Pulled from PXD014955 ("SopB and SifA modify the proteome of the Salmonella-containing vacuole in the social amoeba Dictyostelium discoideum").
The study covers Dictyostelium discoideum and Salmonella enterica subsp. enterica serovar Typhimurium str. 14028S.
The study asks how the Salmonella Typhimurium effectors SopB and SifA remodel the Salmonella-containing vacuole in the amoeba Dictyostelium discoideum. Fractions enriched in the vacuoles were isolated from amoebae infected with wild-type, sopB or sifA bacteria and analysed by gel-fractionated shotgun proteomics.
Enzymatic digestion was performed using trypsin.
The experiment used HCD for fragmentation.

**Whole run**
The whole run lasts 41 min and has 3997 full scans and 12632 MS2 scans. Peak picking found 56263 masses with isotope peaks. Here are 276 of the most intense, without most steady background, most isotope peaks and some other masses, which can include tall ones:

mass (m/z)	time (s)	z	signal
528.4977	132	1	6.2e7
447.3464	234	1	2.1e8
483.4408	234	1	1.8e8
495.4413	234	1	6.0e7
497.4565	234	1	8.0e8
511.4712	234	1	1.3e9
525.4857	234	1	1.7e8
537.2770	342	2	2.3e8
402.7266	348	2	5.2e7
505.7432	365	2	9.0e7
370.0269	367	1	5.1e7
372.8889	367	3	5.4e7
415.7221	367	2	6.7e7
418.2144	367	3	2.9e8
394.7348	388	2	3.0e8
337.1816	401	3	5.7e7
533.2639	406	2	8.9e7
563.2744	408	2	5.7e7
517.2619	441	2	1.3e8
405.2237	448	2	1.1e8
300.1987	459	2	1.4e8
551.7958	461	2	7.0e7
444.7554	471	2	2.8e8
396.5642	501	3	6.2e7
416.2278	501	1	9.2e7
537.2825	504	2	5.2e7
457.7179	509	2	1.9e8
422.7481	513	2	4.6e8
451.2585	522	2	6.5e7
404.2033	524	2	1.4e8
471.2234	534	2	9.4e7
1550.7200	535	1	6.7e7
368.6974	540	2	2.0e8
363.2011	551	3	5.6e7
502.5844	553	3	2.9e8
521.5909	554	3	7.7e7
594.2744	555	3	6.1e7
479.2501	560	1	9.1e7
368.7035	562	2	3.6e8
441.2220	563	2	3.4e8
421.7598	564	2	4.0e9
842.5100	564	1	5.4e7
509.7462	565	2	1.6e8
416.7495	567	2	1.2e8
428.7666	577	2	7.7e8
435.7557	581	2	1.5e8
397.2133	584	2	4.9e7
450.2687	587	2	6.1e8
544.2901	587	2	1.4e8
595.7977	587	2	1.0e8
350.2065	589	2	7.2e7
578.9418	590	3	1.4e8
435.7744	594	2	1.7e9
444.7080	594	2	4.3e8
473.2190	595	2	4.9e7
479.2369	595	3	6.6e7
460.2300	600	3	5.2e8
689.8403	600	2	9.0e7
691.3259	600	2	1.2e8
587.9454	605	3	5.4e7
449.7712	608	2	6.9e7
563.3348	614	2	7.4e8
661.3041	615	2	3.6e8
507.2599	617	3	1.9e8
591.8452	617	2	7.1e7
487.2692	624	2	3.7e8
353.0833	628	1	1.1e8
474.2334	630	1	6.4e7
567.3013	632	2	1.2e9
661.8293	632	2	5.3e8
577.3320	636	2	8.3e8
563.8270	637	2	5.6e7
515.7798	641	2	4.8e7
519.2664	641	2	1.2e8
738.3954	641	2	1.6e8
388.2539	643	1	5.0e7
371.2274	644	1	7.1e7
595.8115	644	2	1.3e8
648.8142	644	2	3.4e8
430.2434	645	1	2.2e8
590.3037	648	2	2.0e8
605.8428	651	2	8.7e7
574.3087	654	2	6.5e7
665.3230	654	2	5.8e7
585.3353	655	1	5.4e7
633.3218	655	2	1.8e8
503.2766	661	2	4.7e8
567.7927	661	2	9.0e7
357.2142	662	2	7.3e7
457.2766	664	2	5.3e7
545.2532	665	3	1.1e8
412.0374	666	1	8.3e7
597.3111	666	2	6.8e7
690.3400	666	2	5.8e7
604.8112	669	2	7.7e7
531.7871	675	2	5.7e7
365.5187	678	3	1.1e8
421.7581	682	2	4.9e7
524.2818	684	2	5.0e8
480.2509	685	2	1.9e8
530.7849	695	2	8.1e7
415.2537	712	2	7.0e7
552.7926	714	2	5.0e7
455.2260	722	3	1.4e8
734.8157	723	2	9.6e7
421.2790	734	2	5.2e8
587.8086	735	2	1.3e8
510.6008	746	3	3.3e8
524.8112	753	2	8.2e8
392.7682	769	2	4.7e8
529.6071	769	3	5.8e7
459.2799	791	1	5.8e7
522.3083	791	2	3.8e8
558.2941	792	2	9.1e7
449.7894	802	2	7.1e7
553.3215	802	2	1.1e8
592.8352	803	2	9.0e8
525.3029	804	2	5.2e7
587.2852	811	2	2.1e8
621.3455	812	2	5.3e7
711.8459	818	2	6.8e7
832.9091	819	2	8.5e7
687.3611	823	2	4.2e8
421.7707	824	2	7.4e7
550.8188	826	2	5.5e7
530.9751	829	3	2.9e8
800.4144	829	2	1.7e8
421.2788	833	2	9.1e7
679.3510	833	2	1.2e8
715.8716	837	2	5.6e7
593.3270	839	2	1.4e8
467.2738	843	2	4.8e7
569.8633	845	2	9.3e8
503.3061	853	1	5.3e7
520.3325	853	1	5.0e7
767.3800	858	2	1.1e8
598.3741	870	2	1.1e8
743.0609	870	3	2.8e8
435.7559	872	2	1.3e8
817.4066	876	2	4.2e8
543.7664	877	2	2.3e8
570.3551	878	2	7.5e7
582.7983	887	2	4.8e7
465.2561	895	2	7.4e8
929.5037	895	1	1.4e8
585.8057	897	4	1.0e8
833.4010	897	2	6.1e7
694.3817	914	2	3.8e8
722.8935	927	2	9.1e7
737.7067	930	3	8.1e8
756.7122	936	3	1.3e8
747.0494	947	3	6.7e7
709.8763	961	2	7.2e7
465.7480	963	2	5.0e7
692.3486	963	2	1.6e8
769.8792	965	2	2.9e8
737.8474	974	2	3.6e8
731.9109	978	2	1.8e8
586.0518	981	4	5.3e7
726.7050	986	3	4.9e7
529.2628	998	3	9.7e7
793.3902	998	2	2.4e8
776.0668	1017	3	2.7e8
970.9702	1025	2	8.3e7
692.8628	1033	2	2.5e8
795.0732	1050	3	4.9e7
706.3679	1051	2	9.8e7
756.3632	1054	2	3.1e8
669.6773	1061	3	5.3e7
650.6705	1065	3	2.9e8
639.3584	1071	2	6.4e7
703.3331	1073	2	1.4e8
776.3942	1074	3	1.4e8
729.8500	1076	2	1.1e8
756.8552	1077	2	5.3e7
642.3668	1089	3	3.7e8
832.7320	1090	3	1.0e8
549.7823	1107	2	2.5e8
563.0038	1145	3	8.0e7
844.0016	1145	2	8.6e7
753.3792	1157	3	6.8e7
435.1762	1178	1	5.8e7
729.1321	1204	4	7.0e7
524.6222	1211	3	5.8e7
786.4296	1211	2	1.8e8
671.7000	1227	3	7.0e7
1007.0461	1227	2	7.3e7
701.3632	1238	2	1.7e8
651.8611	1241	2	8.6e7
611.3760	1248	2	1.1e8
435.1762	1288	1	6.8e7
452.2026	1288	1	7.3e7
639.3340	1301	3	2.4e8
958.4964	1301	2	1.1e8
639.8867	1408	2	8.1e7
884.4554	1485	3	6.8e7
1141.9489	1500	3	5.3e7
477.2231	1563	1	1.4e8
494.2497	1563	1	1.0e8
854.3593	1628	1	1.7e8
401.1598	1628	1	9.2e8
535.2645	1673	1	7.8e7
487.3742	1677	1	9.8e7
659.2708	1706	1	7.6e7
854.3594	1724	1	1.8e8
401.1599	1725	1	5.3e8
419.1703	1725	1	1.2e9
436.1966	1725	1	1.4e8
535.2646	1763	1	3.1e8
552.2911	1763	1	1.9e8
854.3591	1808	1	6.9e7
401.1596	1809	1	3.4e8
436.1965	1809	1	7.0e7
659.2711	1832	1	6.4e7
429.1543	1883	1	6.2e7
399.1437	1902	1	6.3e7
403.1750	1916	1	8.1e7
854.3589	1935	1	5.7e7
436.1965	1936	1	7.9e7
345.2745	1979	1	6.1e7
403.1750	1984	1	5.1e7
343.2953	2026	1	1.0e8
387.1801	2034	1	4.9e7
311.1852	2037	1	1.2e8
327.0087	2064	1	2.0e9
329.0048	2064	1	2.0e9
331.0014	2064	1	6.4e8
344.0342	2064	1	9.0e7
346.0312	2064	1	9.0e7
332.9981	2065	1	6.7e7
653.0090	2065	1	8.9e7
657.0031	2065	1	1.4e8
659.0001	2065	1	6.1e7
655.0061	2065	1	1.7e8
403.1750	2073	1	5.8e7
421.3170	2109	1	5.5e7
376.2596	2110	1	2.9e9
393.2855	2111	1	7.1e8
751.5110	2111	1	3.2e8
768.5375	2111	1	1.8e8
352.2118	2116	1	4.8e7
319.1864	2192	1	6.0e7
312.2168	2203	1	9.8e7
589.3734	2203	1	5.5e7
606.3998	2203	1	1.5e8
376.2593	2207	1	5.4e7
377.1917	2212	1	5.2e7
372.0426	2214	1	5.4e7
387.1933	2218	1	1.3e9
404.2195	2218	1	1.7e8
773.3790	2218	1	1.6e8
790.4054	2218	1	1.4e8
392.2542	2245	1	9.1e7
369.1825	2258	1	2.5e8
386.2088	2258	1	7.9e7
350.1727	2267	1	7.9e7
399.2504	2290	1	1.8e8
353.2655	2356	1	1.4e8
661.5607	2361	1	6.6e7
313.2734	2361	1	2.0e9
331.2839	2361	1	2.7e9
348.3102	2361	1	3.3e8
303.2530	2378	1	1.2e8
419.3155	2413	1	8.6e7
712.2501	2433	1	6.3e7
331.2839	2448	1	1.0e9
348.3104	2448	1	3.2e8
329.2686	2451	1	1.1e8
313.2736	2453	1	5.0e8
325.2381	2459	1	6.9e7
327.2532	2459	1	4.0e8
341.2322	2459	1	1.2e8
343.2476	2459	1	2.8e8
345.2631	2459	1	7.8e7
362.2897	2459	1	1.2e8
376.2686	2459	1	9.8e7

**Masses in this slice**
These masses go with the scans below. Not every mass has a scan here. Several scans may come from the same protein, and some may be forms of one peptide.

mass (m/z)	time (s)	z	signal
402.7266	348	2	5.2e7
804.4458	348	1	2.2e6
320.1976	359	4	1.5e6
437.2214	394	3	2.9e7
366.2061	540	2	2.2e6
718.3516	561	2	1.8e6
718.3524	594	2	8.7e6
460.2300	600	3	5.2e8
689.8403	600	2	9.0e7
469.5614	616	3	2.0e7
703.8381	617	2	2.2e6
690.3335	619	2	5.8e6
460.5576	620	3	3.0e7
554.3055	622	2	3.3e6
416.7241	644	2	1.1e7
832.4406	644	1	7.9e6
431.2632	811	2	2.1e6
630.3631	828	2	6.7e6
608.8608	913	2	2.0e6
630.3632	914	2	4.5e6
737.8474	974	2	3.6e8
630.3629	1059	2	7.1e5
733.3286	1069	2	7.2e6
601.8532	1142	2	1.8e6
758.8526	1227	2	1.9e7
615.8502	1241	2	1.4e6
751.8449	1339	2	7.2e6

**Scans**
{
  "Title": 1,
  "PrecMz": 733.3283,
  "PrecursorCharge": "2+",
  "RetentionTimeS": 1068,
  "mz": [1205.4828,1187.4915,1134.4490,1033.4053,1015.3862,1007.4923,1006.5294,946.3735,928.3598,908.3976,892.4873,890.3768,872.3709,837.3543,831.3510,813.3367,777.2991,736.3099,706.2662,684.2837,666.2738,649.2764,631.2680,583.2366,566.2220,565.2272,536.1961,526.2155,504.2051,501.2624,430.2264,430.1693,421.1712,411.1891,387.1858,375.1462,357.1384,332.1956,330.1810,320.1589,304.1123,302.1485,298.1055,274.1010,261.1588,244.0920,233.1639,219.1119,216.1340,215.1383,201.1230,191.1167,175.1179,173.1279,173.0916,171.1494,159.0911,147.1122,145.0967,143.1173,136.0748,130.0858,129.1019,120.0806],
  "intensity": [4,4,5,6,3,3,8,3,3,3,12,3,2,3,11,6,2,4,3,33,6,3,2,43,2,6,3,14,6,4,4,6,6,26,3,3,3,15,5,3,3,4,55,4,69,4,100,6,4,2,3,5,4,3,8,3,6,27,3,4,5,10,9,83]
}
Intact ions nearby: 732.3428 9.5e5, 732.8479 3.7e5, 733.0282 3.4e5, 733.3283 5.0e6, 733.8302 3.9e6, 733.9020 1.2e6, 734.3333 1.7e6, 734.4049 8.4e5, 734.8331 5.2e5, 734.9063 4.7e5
Assignments: {"120.0806": "Imm-F", "129.1019": "y1-H2O", "130.0858": "y1-NH3", "145.0967": "int(AT-CO)", "147.1122": "y1", "173.0916": "int(AT)", "191.1167": "int(FA-CO)", "219.1119": "int(FA)", "233.1639": "a2", "261.1588": "b2", "274.1010": "int(TGD)", "298.1055": "y2", "302.1485": "int(FAT-H2O)", "304.1123": "int(TSD)", "320.1589": "int(FAT)", "332.1956": "b3", "375.1462": "int(ATSD)", "387.1858": "int(TGDL)", "411.1891": "y3", "421.1712": "int(DFTG)", "526.2155": "y4", "565.2272": "y5-H2O", "583.2366": "y5", "666.2738": "y6-H2O", "684.2837": "y6", "813.3367": "y7-H2O", "831.3510": "y7", "928.3598": "y8-H2O", "946.3735": "y8", "1033.4053": "y9", "1134.4490": "y10", "1187.4915": "y11-H2O", "1205.4828": "y11"}
ID: LFATSDFTGDLC(+47.98)K [0.90]

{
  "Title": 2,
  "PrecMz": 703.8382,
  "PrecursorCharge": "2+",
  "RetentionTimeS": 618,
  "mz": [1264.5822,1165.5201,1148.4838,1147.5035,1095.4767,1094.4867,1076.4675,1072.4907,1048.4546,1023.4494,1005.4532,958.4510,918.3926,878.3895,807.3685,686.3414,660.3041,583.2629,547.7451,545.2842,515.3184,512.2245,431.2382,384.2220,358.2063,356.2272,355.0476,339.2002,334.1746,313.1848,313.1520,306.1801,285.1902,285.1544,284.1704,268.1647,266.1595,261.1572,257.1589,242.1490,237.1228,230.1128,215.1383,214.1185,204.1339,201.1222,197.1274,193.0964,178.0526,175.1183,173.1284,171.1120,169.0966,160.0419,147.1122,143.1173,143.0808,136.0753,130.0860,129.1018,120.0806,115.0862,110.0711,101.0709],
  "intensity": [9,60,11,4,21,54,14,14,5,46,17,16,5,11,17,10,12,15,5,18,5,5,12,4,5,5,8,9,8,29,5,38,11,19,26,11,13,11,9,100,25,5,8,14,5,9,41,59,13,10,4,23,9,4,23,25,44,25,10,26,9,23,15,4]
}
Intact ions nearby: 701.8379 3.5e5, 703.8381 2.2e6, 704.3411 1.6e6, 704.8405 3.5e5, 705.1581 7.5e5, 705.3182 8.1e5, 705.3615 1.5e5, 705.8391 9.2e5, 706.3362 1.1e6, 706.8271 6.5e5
Assignments: {"110.0711": "Imm-H", "115.0862": "a2", "120.0806": "Imm-F", "129.1018": "y1-H2O", "130.0860": "y1-NH3", "143.0808": "b2", "143.1173": "int(AV-CO)", "147.1122": "y1", "171.1120": "int(AV)", "242.1490": "b3", "266.1595": "y2-H2O", "284.1704": "y2", "285.1902": "a4", "313.1848": "b4", "356.2272": "a5", "384.2220": "b5", "431.2382": "y3", "512.2245": "y8 2+", "545.2842": "y4", "547.7451": "y9 2+", "583.2629": "y10 2+", "660.3041": "y5", "807.3685": "y6", "1023.4494": "y8", "1076.4675": "y9-H2O", "1094.4867": "y9", "1147.5035": "y10-H2O", "1148.4838": "y10-NH3", "1165.5201": "y10", "1264.5822": "y11"}
ID: AAVAAS(+27.99)TFDNFHK [0.55]; alternatively AAVAAST(+27.99)FDNFHK [0.30]

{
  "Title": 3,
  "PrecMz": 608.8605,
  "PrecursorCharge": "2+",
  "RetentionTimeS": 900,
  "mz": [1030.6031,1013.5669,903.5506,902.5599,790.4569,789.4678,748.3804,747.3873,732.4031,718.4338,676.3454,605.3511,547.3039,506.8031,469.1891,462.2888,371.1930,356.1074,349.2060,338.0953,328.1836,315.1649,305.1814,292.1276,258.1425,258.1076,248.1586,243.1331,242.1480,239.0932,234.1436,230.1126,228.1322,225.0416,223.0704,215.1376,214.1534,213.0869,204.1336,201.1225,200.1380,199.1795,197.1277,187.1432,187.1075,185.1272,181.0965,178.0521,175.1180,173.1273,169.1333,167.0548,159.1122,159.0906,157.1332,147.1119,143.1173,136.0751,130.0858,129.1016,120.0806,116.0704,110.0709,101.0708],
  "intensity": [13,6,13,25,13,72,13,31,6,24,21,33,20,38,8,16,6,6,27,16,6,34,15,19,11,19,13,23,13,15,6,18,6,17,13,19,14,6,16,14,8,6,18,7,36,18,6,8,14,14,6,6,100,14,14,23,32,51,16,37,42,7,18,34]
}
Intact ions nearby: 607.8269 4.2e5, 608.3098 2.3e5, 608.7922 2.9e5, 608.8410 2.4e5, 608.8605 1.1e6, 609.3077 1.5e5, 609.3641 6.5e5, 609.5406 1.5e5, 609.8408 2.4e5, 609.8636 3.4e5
Assignments: {"101.0708": "Imm-Q", "129.1016": "y1-H2O", "130.0858": "y1-NH3", "147.1119": "y1", "159.1122": "a2", "187.1075": "b2", "248.1586": "y2", "315.1649": "b3", "328.1836": "int(AIE(+14.02))", "349.2060": "y3", "462.2888": "y4", "506.8031": "y9-H2O 2+", "605.3511": "y5", "718.4338": "y6", "789.4678": "y7", "902.5599": "y8", "1030.6031": "y9"}
ID: SVQLAIE(+14.02)ITTK [0.90]

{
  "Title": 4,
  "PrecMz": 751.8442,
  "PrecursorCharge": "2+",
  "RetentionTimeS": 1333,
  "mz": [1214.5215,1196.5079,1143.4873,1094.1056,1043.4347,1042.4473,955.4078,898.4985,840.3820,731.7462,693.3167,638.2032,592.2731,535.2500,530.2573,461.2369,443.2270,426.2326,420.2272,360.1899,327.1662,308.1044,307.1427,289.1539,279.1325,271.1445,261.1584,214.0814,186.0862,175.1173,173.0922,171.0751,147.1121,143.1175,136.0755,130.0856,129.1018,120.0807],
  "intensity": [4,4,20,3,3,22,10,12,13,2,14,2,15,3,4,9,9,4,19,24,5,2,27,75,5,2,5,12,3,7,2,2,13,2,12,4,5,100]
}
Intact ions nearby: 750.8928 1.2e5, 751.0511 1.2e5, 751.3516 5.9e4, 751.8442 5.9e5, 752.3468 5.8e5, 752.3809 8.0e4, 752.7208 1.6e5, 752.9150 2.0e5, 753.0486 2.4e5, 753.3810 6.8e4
Assignments: {"120.0807": "Imm-F", "129.1018": "y1-H2O", "130.0856": "y1-NH3", "147.1121": "y1", "173.0922": "int(AT)", "261.1584": "a2", "271.1445": "b2-H2O", "289.1539": "b2", "307.1427": "y2", "360.1899": "b3", "420.2272": "y3", "443.2270": "b4-H2O", "461.2369": "b4", "530.2573": "b5-H2O", "535.2500": "y4", "592.2731": "y5", "693.3167": "y6", "840.3820": "y7", "955.4078": "y8", "1042.4473": "y9", "1143.4873": "y10", "1196.5079": "y11-H2O", "1214.5215": "y11"}
ID: (+27.99)-LFATSDFTGDLC(+57.02)K [0.75]

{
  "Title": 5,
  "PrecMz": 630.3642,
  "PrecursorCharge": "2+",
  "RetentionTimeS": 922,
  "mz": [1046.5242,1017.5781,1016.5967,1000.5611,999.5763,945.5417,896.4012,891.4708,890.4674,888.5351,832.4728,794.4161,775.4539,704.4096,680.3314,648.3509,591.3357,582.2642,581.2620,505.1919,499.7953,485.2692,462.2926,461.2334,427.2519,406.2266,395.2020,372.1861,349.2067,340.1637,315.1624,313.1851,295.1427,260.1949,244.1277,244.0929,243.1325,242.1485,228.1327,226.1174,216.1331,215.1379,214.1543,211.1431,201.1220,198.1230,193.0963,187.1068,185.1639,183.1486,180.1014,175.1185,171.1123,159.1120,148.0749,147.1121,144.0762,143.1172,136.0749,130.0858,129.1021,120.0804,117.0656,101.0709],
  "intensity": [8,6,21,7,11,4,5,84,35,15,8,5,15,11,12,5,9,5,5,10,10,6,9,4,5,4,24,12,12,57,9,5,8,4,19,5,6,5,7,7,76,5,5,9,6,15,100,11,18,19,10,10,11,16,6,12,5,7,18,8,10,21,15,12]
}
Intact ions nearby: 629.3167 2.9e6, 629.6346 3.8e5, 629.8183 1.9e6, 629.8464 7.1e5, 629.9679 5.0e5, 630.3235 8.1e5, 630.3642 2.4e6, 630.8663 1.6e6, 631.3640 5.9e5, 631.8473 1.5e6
Compared with scan 3, the neutral mass is about 43.01 Da heavier. The peaks in common include scan 3's y1, y3 and y4.
Assignments: {"101.0709": "Imm-Q", "117.0656": "a1", "129.1021": "y1-H2O", "130.0858": "y1-NH3", "147.1121": "y1", "216.1331": "a2", "226.1174": "b2-H2O", "244.1277": "b2", "313.1851": "int(QLA)", "349.2067": "y3", "372.1861": "b3", "427.2519": "int(LAIE)", "462.2926": "y4", "485.2692": "b4", "499.7953": "y9-H2O 2+", "591.3357": "y5", "704.4096": "y6", "775.4539": "y7", "888.5351": "y8", "999.5763": "y9-NH3", "1016.5967": "y9"}
ID: (+57.02)-SVQLAIEITTK [0.60]

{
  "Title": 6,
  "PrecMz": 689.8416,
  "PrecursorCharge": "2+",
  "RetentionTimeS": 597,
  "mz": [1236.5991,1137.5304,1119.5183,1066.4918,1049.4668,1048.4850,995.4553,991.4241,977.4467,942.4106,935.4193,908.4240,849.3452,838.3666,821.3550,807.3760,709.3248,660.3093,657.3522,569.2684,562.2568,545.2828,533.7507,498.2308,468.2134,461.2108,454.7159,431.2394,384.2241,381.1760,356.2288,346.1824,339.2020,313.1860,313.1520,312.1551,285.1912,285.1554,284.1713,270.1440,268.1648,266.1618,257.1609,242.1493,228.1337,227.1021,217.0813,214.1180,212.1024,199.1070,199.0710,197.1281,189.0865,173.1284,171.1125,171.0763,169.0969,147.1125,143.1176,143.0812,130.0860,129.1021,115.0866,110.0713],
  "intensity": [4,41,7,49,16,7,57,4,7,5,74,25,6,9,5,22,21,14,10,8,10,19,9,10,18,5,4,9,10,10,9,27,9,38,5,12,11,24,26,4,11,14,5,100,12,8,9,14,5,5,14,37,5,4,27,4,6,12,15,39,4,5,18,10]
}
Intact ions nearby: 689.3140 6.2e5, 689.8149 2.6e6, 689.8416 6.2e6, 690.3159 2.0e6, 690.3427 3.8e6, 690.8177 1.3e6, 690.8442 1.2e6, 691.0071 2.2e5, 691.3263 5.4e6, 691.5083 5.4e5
Assignments: {"110.0713": "Imm-H", "115.0866": "a2", "129.1021": "y1-H2O", "130.0860": "y1-NH3", "143.0812": "b2", "143.1176": "int(AV-CO)", "147.1125": "y1", "171.0763": "int(ST-H2O)", "171.1125": "int(AV)", "189.0865": "int(ST)", "242.1493": "b3", "266.1618": "y2-H2O", "284.1713": "y2", "285.1912": "a4", "313.1860": "b4", "356.2288": "a5", "384.2241": "b5", "431.2394": "y3", "454.7159": "y7 2+", "498.2308": "y8 2+", "533.7507": "y9 2+", "545.2828": "y4", "569.2684": "y10 2+", "660.3093": "y5", "807.3760": "y6", "908.4240": "y7", "977.4467": "y8-H2O", "995.4553": "y8", "1048.4850": "y9-H2O", "1049.4668": "y9-NH3", "1066.4918": "y9", "1119.5183": "y10-H2O", "1137.5304": "y10", "1236.5991": "y11"}
ID: AAVAASTFDNFHK [0.99]

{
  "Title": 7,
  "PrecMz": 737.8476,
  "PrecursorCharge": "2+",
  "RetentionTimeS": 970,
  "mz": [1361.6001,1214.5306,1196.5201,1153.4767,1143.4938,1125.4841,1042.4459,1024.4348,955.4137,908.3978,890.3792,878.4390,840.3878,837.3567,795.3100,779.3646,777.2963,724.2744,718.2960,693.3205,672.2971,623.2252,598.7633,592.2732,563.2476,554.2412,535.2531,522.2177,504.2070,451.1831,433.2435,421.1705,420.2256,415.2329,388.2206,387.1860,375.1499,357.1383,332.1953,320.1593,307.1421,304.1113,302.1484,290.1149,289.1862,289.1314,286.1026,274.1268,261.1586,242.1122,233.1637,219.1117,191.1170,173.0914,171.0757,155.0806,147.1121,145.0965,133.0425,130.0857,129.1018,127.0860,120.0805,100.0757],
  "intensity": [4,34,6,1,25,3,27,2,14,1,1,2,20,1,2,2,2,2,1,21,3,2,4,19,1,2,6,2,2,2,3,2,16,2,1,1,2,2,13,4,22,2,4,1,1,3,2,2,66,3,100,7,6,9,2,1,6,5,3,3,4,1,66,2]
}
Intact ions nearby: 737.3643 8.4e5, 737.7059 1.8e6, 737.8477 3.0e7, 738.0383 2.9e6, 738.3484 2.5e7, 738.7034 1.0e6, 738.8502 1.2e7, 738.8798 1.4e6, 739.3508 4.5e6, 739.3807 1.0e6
Against scan 1, the neutral mass is about 9.04 Da heavier. Shared peaks include that scan's b2, b3 and y1. Moved by the same mass: that scan's y2 to 307.1421, y3 to 420.2256, y4 to 535.2531, y5 to 592.2732, y6 to 693.3205.
Assignments: {"120.0805": "Imm-F", "129.1018": "y1-H2O", "130.0857": "y1-NH3", "133.0425": "Imm-C(cam)", "145.0965": "int(AT-CO)", "147.1121": "y1", "155.0806": "int(AT-H2O)", "173.0914": "int(AT)", "191.1170": "int(FA-CO)", "219.1117": "int(FA)", "233.1637": "a2", "261.1586": "b2", "286.1026": "int(TSD-H2O)", "289.1314": "y2-H2O", "290.1149": "y2-NH3", "302.1484": "int(FAT-H2O)", "304.1113": "int(TSD)", "307.1421": "y2", "320.1593": "int(FAT)", "332.1953": "b3", "375.1499": "int(ATSD)", "387.1860": "int(TGDL)", "415.2329": "b4-H2O", "420.2256": "y3", "421.1705": "int(DFTG)", "433.2435": "b4", "451.1831": "int(TSDF)", "535.2531": "y4", "563.2476": "y10-H2O 2+", "592.2732": "y5", "598.7633": "y11-H2O 2+", "672.2971": "y12-H2O 2+", "693.3205": "y6", "840.3878": "y7", "955.4137": "y8", "1024.4348": "y9-H2O", "1042.4459": "y9", "1125.4841": "y10-H2O", "1143.4938": "y10", "1196.5201": "y11-H2O", "1214.5306": "y11", "1361.6001": "y12"}
ID: LFATSDFTGDLC(+57.02)K [0.99]

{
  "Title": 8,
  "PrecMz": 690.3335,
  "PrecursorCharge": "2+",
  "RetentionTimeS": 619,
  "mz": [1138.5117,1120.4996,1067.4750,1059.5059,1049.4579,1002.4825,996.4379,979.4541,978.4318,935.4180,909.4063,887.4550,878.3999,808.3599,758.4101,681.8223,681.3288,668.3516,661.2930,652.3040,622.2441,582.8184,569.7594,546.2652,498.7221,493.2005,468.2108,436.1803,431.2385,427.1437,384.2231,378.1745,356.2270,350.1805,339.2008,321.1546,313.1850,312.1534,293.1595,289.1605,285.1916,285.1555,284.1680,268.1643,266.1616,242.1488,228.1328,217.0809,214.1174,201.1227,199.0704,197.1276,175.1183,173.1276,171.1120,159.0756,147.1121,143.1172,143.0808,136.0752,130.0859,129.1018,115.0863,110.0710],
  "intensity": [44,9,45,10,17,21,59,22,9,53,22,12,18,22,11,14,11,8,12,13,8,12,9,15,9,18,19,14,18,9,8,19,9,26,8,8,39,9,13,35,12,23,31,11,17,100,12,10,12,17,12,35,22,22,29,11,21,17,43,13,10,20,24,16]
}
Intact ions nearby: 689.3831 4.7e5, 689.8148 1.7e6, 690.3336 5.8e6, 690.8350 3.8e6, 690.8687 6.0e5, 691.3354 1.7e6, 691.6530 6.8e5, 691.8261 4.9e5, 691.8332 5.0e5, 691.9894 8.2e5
Against scan 6, this peptide measures about 0.98 Da heavier. Shared peaks include that scan's b2, b3, b4, b5, y1, y2 and y3. Moved by the same mass: scan 6's y4 to 546.2652, y5 to 661.2930, y6 to 808.3599, y7 to 909.4063, y8 to 996.4379.
Assignments: {"110.0710": "Imm-H", "115.0863": "a2", "129.1018": "y1-H2O", "130.0859": "y1-NH3", "143.0808": "b2", "143.1172": "int(AV-CO)", "147.1121": "y1", "159.0756": "int(AS)", "171.1120": "int(AV)", "242.1488": "b3", "266.1616": "y2-H2O", "284.1680": "y2", "285.1916": "a4", "313.1850": "b4", "356.2270": "a5", "384.2231": "b5", "431.2385": "y3", "498.7221": "y8 2+", "546.2652": "y4", "569.7594": "y10 2+", "661.2930": "y5", "681.3288": "precursor-H2O 2+", "681.8223": "precursor-NH3 2+", "808.3599": "y6", "909.4063": "y7", "978.4318": "y8-H2O", "996.4379": "y8", "1049.4579": "y9-H2O", "1067.4750": "y9", "1120.4996": "y10-H2O", "1138.5117": "y10"}
ID: AAVAASTFDN(+0.98)FHK [0.99]

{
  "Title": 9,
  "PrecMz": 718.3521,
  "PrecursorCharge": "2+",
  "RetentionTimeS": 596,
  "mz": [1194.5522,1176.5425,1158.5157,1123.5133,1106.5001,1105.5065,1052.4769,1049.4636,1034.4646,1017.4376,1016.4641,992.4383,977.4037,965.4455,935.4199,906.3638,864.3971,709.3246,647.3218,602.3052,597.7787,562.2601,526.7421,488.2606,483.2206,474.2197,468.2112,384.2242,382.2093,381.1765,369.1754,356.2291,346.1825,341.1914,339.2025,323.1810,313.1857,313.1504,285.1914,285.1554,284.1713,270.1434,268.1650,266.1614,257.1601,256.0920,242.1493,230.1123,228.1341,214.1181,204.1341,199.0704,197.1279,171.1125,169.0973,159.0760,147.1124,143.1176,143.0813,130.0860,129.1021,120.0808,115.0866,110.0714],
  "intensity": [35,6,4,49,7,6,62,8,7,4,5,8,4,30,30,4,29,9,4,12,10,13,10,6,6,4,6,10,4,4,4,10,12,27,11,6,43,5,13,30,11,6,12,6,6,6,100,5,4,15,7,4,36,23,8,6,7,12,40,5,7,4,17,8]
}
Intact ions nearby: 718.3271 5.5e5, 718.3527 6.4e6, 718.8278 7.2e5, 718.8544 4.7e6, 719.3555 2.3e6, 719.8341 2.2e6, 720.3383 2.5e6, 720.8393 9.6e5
Against scan 6, this peptide measures about 57.02 Da heavier. Recurring here: scan 6's b2, b3, b4, b5 and y1. Shifted by that mass: scan 6's y2 to 341.1914, y3 to 488.2606, y4 to 602.3052, y6 to 864.3971, y7 to 965.4455.
Assignments: {"110.0714": "Imm-H", "115.0866": "a2", "120.0808": "Imm-F", "129.1021": "y1-H2O", "130.0860": "y1-NH3", "143.0813": "b2", "143.1176": "int(AV-CO)", "147.1124": "y1", "159.0760": "int(AS)", "171.1125": "int(AV)", "230.1123": "int(AAS)", "242.1493": "b3", "285.1914": "a4", "313.1857": "b4", "323.1810": "y2-H2O", "341.1914": "y2", "356.2291": "a5", "384.2242": "b5", "474.2197": "y7-H2O 2+", "488.2606": "y3", "526.7421": "y8 2+", "562.2601": "y9 2+", "597.7787": "y10 2+", "602.3052": "y4", "864.3971": "y6", "965.4455": "y7", "1034.4646": "y8-H2O", "1052.4769": "y8", "1105.5065": "y9-H2O", "1106.5001": "y9-H2O M+1", "1123.5133": "y9", "1176.5425": "y10-H2O", "1194.5522": "y10"}
ID: AAVAASTFDNFH(+57.02)K [0.75]

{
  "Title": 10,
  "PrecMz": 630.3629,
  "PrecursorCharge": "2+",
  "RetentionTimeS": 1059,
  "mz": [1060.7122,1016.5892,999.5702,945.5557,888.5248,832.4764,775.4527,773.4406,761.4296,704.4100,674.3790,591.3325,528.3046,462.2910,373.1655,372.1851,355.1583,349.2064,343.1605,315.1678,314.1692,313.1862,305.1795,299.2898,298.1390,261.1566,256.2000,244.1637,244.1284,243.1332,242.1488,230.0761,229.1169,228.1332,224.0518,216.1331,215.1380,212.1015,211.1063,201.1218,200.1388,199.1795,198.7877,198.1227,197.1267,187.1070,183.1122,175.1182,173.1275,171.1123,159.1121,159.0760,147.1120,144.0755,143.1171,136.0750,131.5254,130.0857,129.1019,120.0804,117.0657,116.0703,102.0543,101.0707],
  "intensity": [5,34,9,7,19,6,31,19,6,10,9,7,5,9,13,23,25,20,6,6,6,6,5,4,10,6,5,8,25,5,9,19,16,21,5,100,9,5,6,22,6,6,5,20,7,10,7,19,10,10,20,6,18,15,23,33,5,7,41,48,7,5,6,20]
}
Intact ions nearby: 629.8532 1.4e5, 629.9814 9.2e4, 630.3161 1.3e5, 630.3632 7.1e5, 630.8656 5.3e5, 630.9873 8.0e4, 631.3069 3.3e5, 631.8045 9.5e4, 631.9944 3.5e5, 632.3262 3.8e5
Assignments: -
ID: unknown

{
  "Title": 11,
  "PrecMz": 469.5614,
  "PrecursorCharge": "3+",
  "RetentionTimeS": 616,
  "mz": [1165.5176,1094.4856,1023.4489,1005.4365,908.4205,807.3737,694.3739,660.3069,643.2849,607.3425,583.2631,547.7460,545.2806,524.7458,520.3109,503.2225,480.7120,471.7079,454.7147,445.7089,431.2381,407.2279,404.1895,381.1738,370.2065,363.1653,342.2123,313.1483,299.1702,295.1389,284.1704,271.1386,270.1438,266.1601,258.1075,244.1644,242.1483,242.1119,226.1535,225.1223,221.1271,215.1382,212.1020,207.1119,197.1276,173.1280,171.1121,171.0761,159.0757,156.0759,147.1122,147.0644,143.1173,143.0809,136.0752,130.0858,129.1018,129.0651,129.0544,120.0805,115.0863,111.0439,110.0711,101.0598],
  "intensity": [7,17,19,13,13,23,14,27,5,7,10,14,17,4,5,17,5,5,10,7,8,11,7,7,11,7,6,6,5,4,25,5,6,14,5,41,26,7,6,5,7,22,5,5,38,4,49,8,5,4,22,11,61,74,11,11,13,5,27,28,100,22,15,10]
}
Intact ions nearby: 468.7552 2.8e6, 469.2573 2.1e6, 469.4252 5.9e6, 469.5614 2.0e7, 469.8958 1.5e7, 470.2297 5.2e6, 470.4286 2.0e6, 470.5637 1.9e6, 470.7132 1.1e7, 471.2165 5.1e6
Compared with scan 6, the neutral mass is about 27.99 Da heavier. Shared peaks include that scan's y1, y2, y3, y4, y5, y6, y7 and y7 2+. Shifted by that mass, divided by the ion's charge: that scan's y8 to 1023.4489, y9 to 1094.4856, y9 2+ to 547.7460, y10 to 1165.5176, y10 2+ to 583.2631.
Assignments: {"110.0711": "Imm-H", "115.0863": "a2", "120.0805": "Imm-F", "129.1018": "y1-H2O", "130.0858": "y1-NH3", "143.0809": "b2", "143.1173": "int(AV-CO)", "147.1122": "y1", "171.1121": "int(AV)", "242.1483": "b3", "258.1075": "int(AAS(+27.99))", "266.1601": "y2-H2O", "284.1704": "y2", "404.1895": "y6 2+", "431.2381": "y3", "445.7089": "y7-H2O 2+", "454.7147": "y7 2+", "503.2225": "y8-H2O 2+", "545.2806": "y4", "547.7460": "y9 2+", "583.2631": "y10 2+", "643.2849": "y5-NH3", "660.3069": "y5", "807.3737": "y6", "908.4205": "y7", "1005.4365": "y8-H2O", "1023.4489": "y8", "1094.4856": "y9", "1165.5176": "y10"}
ID: AAVAAS(+27.99)TFDNFHK [0.90]

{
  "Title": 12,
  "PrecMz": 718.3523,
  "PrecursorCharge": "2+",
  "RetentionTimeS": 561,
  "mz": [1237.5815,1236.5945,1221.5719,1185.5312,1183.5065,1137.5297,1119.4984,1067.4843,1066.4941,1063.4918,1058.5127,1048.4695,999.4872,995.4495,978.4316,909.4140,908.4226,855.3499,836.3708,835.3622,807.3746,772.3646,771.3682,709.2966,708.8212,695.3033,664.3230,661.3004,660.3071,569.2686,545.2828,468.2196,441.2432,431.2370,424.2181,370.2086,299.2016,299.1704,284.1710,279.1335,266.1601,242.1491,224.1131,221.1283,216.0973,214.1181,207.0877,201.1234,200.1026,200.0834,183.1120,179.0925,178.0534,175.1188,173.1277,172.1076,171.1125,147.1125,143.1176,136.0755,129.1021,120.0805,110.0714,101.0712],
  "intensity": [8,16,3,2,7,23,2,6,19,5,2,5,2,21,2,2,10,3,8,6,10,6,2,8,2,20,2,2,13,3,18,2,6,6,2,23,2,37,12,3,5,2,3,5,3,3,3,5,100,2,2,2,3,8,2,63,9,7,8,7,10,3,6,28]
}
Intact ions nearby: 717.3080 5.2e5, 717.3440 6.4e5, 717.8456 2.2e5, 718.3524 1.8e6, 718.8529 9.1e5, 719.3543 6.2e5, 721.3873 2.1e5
Against scan 6, this peptide measures about 57.02 Da heavier. Shared peaks include that scan's y5, y6, y7, y8, y9, y10, y10 2+ and y11. Shifted by that mass: scan 6's b2 to 200.1026, b3 to 299.1704, b4 to 370.2086, b5 to 441.2432.
Assignments: {"101.0712": "a1", "110.0714": "Imm-H", "120.0805": "Imm-F", "129.1021": "y1-H2O", "143.1176": "int(AV-CO)", "147.1125": "y1", "171.1125": "int(AV)", "172.1076": "a2", "200.1026": "b2", "242.1491": "int(AVA)", "266.1601": "y2-H2O", "284.1710": "y2", "299.1704": "b3", "370.2086": "b4", "431.2370": "y3", "441.2432": "b5", "545.2828": "y4", "569.2686": "y10 2+", "660.3071": "y5", "807.3746": "y6", "908.4226": "y7", "978.4316": "y8-NH3", "995.4495": "y8", "1066.4941": "y9", "1137.5297": "y10", "1236.5945": "y11"}
ID: (+57.02)-AAVAASTFDNFHK [0.70]

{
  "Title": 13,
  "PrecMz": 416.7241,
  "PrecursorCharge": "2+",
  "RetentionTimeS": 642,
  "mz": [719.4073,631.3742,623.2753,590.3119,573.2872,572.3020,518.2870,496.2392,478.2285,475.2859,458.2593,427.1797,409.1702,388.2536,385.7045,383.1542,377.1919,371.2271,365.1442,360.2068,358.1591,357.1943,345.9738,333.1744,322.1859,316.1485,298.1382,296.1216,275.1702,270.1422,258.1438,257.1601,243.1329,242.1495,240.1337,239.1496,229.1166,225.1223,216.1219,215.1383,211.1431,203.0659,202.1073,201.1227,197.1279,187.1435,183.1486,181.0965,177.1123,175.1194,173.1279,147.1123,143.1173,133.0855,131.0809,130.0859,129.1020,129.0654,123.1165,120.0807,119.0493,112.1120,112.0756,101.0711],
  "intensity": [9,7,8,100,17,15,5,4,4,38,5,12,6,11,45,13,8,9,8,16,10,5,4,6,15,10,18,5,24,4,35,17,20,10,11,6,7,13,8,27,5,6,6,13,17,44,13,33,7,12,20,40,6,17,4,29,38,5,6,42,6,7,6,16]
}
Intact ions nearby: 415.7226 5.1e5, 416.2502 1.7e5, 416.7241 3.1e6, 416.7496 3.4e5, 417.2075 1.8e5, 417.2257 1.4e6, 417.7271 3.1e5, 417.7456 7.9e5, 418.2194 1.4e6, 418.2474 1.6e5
Assignments: {"101.0711": "Imm-Q", "129.1020": "y1-H2O", "130.0859": "y1-NH3", "147.1123": "y1", "173.1279": "int(SL-CO)", "201.1227": "int(SL)", "203.0659": "int(DS)", "215.1383": "a2", "225.1223": "b2-H2O", "229.1166": "int(LD)", "242.1495": "int(LQ)", "243.1329": "b2", "257.1601": "y2-H2O", "258.1438": "y2-NH3", "275.1702": "y2", "298.1382": "int(LDS-H2O)", "316.1485": "int(LDS)", "358.1591": "b3", "371.2271": "y3-NH3", "388.2536": "y3", "427.1797": "b4-H2O", "458.2593": "y4-NH3", "475.2859": "y4", "572.3020": "y5-H2O", "573.2872": "y5-NH3", "590.3119": "y5"}
ID: (+27.99)-TLDSLQK [0.85]

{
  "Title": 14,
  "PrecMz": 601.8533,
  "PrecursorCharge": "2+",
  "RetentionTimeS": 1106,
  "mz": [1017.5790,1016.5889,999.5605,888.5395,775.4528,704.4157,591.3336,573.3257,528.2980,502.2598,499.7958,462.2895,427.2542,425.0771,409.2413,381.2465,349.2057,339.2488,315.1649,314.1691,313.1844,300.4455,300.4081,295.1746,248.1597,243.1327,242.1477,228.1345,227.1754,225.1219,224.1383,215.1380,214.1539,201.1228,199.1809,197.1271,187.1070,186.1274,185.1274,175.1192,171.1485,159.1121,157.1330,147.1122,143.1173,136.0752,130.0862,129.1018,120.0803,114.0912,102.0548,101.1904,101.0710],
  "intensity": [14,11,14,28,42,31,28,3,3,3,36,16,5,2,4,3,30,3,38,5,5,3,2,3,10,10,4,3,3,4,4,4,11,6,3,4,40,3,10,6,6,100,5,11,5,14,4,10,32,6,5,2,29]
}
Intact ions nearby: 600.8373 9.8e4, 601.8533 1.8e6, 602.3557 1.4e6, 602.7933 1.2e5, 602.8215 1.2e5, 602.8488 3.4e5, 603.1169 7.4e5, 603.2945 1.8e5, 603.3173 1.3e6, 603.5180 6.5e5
Relative to scan 3, this peptide measures about 14.01 Da lighter. The peaks in common include that scan's b2, b3, y1, y2, y3 and y4. Moved by the same mass: scan 3's y5 to 591.3336, y6 to 704.4157, y7 to 775.4528, y8 to 888.5395, y9 to 1016.5889.
Assignments: {"101.0710": "Imm-Q", "102.0548": "Imm-E", "129.1018": "y1-H2O", "130.0862": "y1-NH3", "147.1122": "y1", "157.1330": "int(LA-CO)", "159.1121": "a2", "185.1274": "int(LA)", "187.1070": "b2", "197.1271": "int(IT-H2O)", "214.1539": "int(QL-CO)", "215.1380": "int(IT)", "225.1219": "int(IE-H2O)", "228.1345": "int(VQ)", "242.1477": "int(QL)", "243.1327": "int(IE)", "248.1597": "y2", "313.1844": "int(QLA)", "314.1691": "int(AIE)", "315.1649": "b3", "349.2057": "y3", "427.2542": "int(LAIE)", "462.2895": "y4", "499.7958": "y9-H2O 2+", "573.3257": "y5-H2O", "591.3336": "y5", "704.4157": "y6", "775.4528": "y7", "888.5395": "y8", "999.5605": "y9-NH3", "1016.5889": "y9"}
ID: SVQLAIEITTK [0.99]

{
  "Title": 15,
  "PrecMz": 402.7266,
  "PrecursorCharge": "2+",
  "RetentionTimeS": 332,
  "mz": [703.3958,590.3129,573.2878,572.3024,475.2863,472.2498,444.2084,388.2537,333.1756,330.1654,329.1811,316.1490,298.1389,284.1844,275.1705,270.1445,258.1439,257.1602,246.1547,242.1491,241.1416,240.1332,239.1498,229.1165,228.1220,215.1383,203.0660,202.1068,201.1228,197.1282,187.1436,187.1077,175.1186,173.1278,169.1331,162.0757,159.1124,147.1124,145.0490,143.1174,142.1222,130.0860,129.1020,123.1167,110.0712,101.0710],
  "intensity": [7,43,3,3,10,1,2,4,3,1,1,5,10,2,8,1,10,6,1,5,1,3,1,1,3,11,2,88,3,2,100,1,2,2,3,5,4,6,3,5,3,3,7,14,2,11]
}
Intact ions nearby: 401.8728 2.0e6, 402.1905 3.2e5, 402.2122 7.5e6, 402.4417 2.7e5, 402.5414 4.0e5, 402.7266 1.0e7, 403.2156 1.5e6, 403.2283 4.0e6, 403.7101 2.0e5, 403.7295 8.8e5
Relative to scan 13, the neutral mass is about 28.00 Da lighter. Shared peaks include scan 13's y1, y2, y3, y4 and y5. Shifted by that mass: that scan's b2 to 215.1383, b3 to 330.1654.
Assignments: {"101.0710": "Imm-Q", "129.1020": "y1-H2O", "130.0860": "y1-NH3", "147.1124": "y1", "173.1278": "int(SL-CO)", "187.1436": "a2", "197.1282": "b2-H2O", "201.1228": "int(SL)", "203.0660": "int(DS)", "215.1383": "b2", "229.1165": "int(LD)", "242.1491": "int(LQ)", "257.1602": "y2-H2O", "258.1439": "y2-NH3", "275.1705": "y2", "298.1389": "int(LDS-H2O)", "316.1490": "int(LDS)", "329.1811": "int(SLQ)", "330.1654": "b3", "388.2537": "y3", "444.2084": "int(DSLQ)", "475.2863": "y4", "572.3024": "y5-H2O", "573.2878": "y5-NH3", "590.3129": "y5", "703.3958": "y6"}
ID: TLDSLQK [0.99]

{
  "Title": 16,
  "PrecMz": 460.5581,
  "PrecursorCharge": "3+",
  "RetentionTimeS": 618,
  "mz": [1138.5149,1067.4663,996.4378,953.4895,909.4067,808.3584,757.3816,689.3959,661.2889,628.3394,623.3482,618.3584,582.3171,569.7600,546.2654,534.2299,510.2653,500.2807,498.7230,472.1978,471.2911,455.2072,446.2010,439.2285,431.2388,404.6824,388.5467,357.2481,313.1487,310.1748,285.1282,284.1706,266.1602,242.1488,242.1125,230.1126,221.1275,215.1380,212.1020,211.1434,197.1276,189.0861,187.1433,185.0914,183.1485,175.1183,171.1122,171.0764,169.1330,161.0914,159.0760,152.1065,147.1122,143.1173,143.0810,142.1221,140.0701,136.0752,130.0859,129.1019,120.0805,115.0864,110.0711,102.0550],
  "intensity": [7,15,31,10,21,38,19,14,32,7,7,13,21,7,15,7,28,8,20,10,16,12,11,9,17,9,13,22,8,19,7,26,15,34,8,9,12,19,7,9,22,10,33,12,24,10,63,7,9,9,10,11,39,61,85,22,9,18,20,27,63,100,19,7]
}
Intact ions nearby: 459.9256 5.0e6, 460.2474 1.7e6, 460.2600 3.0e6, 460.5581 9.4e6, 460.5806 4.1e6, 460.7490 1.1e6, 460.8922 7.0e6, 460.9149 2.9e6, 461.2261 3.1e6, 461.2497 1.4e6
Same neutral mass as scan 8, at another charge and at about the same time. The peaks in common include that scan's y5, y6, y7, y8, y8 2+, y9, y10 and y10 2+.
Assignments: {"110.0711": "Imm-H", "115.0864": "a2", "120.0805": "Imm-F", "129.1019": "y1-H2O", "130.0859": "y1-NH3", "143.0810": "b2", "143.1173": "int(AV-CO)", "147.1122": "y1", "159.0760": "int(AS)", "161.0914": "int(ST-CO)", "171.0764": "int(ST-H2O)", "171.1122": "int(AV)", "189.0861": "int(ST)", "212.1020": "int(AAS-H2O)", "230.1126": "int(AAS)", "242.1488": "b3", "266.1602": "y2-H2O", "284.1706": "y2", "404.6824": "y6 2+", "431.2388": "y3", "446.2010": "y7-H2O 2+", "455.2072": "y7 2+", "498.7230": "y8 2+", "546.2654": "y4", "569.7600": "y10 2+", "661.2889": "y5", "808.3584": "y6", "909.4067": "y7", "996.4378": "y8", "1067.4663": "y9", "1138.5149": "y10"}
ID: AAVAASTFDN(+0.98)FHK [0.99]

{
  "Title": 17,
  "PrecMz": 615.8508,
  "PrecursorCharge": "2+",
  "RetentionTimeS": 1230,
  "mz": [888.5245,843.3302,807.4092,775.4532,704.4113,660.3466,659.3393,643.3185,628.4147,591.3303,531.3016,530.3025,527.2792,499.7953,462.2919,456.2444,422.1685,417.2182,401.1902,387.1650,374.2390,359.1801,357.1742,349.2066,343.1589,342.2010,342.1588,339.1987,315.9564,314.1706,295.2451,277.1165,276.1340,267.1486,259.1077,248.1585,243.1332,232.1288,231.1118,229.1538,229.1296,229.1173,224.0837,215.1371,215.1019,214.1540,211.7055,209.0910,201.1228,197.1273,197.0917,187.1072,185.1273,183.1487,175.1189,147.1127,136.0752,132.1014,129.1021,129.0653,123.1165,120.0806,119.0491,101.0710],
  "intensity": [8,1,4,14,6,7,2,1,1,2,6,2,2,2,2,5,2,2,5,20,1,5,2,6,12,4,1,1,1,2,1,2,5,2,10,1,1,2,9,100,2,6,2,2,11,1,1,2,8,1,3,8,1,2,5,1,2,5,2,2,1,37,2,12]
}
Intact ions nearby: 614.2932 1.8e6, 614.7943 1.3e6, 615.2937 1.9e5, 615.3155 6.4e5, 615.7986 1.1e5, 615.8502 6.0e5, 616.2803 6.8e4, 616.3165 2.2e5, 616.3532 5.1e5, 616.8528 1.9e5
Compared with scan 14, the neutral mass is about 28.00 Da heavier. Shared peaks include scan 14's y1, y2, y3, y4, y5, y6, y7 and y8. Shifted by that mass: that scan's b2 to 215.1019, b3 to 343.1589.
Assignments: {"101.0710": "Imm-Q", "129.1021": "y1-H2O", "147.1127": "y1", "187.1072": "a2", "197.0917": "b2-H2O", "215.1019": "b2", "248.1585": "y2", "314.1706": "int(AIE)", "343.1589": "b3", "349.2066": "y3", "456.2444": "b4", "462.2919": "y4", "499.7953": "y9-H2O 2+", "527.2792": "b5", "591.3303": "y5", "704.4113": "y6", "775.4532": "y7", "888.5245": "y8"}
ID: (+27.99)-SVQLAIEITTK [0.85]; alternatively S(+27.99)VQLAIEITTK [0.05]

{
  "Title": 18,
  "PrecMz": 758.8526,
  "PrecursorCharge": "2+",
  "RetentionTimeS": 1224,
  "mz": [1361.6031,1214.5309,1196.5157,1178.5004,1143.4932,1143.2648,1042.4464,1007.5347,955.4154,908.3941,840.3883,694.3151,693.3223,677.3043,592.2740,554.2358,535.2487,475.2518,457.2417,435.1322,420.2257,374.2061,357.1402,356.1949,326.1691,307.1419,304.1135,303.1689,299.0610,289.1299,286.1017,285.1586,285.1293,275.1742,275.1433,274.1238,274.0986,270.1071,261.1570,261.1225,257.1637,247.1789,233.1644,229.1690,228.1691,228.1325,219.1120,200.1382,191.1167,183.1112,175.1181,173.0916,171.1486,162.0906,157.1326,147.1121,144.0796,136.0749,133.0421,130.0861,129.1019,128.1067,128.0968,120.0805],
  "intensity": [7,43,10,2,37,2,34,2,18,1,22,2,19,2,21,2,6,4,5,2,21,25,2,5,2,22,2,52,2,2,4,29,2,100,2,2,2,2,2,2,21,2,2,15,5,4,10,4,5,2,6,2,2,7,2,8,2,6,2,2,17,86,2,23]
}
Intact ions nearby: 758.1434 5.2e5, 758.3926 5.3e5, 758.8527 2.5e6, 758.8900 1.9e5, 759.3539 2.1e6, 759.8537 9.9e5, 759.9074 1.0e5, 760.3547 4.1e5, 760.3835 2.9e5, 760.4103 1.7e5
Against scan 7, the neutral mass is about 42.01 Da heavier. Shared peaks include that scan's y5, y6, y7, y8, y9, y10, y11 and y12. Moved by the same mass: scan 7's b2 to 303.1689, b3 to 374.2061, b4 to 475.2518.
Assignments: {"120.0805": "Imm-F", "128.1067": "a1", "129.1019": "y1-H2O", "130.0861": "y1-NH3", "133.0421": "Imm-C(cam)", "147.1121": "y1", "173.0916": "int(AT)", "191.1167": "int(FA-CO)", "219.1120": "int(FA)", "275.1742": "a2", "285.1586": "b2-H2O", "286.1017": "int(TSD-H2O)", "289.1299": "y2-H2O", "303.1689": "b2", "304.1135": "int(TSD)", "307.1419": "y2", "356.1949": "b3-H2O", "374.2061": "b3", "420.2257": "y3", "457.2417": "b4-H2O", "475.2518": "b4", "535.2487": "y4", "592.2740": "y5", "677.3043": "b6", "693.3223": "y6", "840.3883": "y7", "955.4154": "y8", "1042.4464": "y9", "1143.4932": "y10", "1196.5157": "y11-H2O", "1214.5309": "y11", "1361.6031": "y12"}
ID: (+42.01)-LFATSDFTGDLC(+57.02)K [0.60]

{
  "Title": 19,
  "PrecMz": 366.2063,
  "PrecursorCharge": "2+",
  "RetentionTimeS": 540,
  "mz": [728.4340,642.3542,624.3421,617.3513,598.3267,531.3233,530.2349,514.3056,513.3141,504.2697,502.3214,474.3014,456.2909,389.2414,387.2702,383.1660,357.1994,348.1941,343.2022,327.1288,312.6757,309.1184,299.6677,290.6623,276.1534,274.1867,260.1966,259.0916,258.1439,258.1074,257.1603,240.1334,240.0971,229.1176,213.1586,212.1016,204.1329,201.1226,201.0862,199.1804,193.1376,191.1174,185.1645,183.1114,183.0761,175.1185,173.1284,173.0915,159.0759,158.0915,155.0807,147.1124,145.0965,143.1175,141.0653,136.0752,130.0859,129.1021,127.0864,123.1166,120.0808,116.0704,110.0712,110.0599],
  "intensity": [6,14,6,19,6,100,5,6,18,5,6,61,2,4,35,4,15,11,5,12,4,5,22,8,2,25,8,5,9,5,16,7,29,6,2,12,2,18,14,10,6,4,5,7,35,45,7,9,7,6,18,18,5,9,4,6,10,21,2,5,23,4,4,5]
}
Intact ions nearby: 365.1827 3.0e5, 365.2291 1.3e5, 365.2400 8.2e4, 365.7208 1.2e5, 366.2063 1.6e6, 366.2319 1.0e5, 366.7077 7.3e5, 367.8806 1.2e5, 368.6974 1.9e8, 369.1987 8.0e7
Assignments: {"141.0653": "int(TG-H2O)", "158.0915": "y1-NH3", "159.0759": "int(TG)", "173.0915": "a2", "173.1284": "int(SL-CO)", "175.1185": "y1", "183.0761": "b2-H2O", "183.1114": "int(SL-H2O)", "185.1645": "int(LV-CO)", "201.0862": "b2", "201.1226": "int(SL)", "213.1586": "int(LV)", "240.0971": "b3-H2O", "240.1334": "int(GSL-H2O)", "257.1603": "y2-NH3", "258.1074": "b3", "258.1439": "int(GSL)", "274.1867": "y2", "327.1288": "b4-H2O", "357.1994": "precursor-H2O 2+", "387.2702": "y3", "456.2909": "y4-H2O", "474.3014": "y4", "513.3141": "y5-H2O", "531.3233": "y5"}
ID: (+27.99)-ATGSLVR [0.80]; alternatively AT(+27.99)GSLVR [0.10]

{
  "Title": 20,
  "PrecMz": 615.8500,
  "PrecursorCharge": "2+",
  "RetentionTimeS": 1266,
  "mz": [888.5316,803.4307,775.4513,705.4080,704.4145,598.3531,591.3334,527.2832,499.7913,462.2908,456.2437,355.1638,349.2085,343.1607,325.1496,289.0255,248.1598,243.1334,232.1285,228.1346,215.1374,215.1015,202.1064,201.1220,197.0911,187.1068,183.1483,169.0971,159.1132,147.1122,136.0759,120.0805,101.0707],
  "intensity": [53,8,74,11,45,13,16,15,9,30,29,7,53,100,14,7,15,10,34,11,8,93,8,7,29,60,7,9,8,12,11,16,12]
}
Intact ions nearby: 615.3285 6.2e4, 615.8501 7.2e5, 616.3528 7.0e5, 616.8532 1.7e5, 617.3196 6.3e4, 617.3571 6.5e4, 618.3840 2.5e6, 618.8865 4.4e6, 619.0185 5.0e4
The same precursor as scan 17. Recurring here: scan 17's y1, y2, y3, y4, y5, y6, y7 and y8.
Assignments: {"101.0707": "Imm-Q", "147.1122": "y1", "187.1068": "a2", "197.0911": "b2-H2O", "215.1015": "b2", "215.1374": "int(IT)", "228.1346": "int(VQ)", "243.1334": "int(IE)", "248.1598": "y2", "325.1496": "b3-H2O", "343.1607": "b3", "349.2085": "y3", "456.2437": "b4", "462.2908": "y4", "499.7913": "y9-H2O 2+", "527.2832": "b5", "591.3334": "y5", "704.4145": "y6", "775.4513": "y7", "888.5316": "y8"}
ID: (+27.99)-SVQLAIEITTK [0.85]

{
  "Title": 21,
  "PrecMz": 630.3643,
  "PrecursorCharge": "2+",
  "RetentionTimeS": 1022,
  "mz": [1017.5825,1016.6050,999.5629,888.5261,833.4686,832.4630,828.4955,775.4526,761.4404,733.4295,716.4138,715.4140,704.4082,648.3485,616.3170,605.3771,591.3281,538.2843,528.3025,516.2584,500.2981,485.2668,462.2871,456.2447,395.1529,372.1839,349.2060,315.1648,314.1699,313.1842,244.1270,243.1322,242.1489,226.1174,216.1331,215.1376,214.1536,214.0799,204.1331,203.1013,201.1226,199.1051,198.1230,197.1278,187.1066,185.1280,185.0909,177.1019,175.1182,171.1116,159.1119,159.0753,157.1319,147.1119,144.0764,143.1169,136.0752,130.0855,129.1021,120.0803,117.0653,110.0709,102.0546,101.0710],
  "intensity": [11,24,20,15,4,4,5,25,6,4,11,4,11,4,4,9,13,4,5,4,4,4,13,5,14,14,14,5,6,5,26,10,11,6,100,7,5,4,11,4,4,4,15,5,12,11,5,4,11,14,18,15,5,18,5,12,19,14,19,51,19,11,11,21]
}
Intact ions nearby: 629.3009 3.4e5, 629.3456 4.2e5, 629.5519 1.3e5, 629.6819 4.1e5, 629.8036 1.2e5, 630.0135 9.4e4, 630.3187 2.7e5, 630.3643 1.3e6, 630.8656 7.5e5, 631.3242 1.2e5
Compared with scan 14, the neutral mass is about 57.02 Da heavier. Shared peaks include scan 14's y1, y3, y4, y5, y6, y7, y8 and y9. Shifted by that mass: scan 14's b2 to 244.1270, b3 to 372.1839.
Assignments: {"101.0710": "Imm-Q", "102.0546": "Imm-E", "117.0653": "a1", "129.1021": "y1-H2O", "130.0855": "y1-NH3", "147.1119": "y1", "157.1319": "int(LA-CO)", "185.0909": "int(TT-H2O)", "185.1280": "int(LA)", "197.1278": "int(IT-H2O)", "203.1013": "int(TT)", "214.1536": "int(QL-CO)", "215.1376": "int(IT)", "216.1331": "a2", "226.1174": "b2-H2O", "242.1489": "int(QL)", "243.1322": "int(IE)", "244.1270": "b2", "313.1842": "int(QLA)", "314.1699": "int(AIE)", "349.2060": "y3", "372.1839": "b3", "462.2871": "y4", "485.2668": "b4", "500.2981": "y9-NH3 2+", "538.2843": "b5-H2O", "591.3281": "y5", "704.4082": "y6", "775.4526": "y7", "888.5261": "y8", "999.5629": "y9-NH3", "1016.6050": "y9"}
ID: (+57.02)-SVQLAIEITTK [0.70]

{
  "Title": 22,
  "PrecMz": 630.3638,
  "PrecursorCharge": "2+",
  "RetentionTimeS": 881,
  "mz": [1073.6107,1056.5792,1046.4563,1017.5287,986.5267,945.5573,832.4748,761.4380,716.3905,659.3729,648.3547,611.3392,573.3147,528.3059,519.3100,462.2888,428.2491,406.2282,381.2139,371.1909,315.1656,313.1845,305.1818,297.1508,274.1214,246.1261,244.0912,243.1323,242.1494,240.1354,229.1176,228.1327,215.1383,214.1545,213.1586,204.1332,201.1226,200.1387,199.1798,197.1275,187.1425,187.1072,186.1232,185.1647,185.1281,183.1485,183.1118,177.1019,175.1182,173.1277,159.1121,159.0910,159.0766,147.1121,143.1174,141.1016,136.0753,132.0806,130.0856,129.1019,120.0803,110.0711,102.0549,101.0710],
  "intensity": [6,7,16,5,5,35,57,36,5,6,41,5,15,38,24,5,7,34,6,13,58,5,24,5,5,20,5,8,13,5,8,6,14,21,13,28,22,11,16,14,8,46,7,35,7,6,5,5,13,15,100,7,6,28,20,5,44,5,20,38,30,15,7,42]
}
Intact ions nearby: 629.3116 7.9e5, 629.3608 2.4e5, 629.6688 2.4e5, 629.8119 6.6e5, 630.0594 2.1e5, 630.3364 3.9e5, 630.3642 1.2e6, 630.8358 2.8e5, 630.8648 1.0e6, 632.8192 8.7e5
Assignments: -
ID: no reliable match

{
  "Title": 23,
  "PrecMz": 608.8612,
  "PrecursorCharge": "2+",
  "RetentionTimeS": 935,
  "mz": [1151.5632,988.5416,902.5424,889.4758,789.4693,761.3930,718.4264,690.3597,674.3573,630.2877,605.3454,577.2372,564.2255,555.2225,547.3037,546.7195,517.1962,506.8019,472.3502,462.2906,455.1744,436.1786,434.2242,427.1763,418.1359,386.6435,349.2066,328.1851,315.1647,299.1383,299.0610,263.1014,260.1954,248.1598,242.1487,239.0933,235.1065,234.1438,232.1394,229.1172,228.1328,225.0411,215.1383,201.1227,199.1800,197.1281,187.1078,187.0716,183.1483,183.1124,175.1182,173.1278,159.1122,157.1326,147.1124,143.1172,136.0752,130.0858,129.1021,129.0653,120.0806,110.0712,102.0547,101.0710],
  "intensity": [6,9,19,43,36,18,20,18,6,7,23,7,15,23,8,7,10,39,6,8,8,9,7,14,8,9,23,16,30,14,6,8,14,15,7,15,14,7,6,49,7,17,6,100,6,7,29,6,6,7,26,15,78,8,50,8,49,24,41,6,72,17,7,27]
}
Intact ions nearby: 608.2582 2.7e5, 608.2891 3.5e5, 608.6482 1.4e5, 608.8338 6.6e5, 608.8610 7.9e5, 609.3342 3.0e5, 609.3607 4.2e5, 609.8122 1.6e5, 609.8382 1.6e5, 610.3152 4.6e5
Same precursor as scan 3. The peaks in common include that scan's b3, y1, y2, y3, y4, y5, y6 and y7.
Assignments: {"101.0710": "Imm-Q", "129.1021": "y1-H2O", "130.0858": "y1-NH3", "147.1124": "y1", "159.1122": "a2", "187.1078": "b2", "248.1598": "y2", "315.1647": "b3", "328.1851": "int(AIE(+14.02))", "349.2066": "y3", "462.2906": "y4", "506.8019": "y9-H2O 2+", "605.3454": "y5", "718.4264": "y6", "789.4693": "y7"}
ID: SVQLAIE(+14.02)ITTK [0.90]

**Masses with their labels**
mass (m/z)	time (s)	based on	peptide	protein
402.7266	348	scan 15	TLDSLQK	mvpB
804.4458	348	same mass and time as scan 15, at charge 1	TLDSLQK	mvpB
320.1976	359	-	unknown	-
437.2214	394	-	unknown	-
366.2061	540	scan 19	(+27.99)-ATGSLVR (site uncertain)	mvpB
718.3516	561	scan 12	(+57.02)-AAVAASTFDNFHK (uncertain)	mvpB, if the peptide is right
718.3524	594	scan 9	AAVAASTFDNFH(+57.02)K (uncertain)	mvpB, if the peptide is right
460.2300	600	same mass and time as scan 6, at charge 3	AAVAASTFDNFHK	mvpB
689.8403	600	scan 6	AAVAASTFDNFHK	mvpB
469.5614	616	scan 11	AAVAAS(+27.99)TFDNFHK	mvpB
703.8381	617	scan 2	AAVAAS(+27.99)TFDNFHK (site uncertain)	mvpB
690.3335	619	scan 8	AAVAASTFDN(+0.98)FHK	mvpB
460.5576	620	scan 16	AAVAASTFDN(+0.98)FHK	mvpB
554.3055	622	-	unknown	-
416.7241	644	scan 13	(+27.99)-TLDSLQK	mvpB
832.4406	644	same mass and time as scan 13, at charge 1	(+27.99)-TLDSLQK	mvpB
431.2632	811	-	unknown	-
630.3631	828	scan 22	unknown	-
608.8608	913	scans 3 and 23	SVQLAIE(+14.02)ITTK	mvpB (or a close relative)
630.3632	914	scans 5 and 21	(+57.02)-SVQLAIEITTK (uncertain)	mvpB (or a close relative), if the peptide is right
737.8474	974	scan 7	LFATSDFTGDLC(+57.02)K	mvpB
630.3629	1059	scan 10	unknown	-
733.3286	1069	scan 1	LFATSDFTGDLC(+47.98)K	mvpB
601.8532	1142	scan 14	SVQLAIEITTK	mvpB (or a close relative)
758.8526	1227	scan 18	(+42.01)-LFATSDFTGDLC(+57.02)K (uncertain)	mvpB, if the peptide is right
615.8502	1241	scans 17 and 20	(+27.99)-SVQLAIEITTK	mvpB (or a close relative)
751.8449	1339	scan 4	(+27.99)-LFATSDFTGDLC(+57.02)K (uncertain)	mvpB, if the peptide is right

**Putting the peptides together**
- Scans 1, 2, 3, 6, 7, 8, 11, 13, 14, 15, 16, 17, 19, 20 and 23: 5 peptides of Major vault protein beta (mvpB, P54659). These scans cover residues 558-590 and 636-653 of its 846 residues. 1 of the peptides could also come from a close relative. Scans 4, 5, 9, 12, 18 and 21 may belong here too.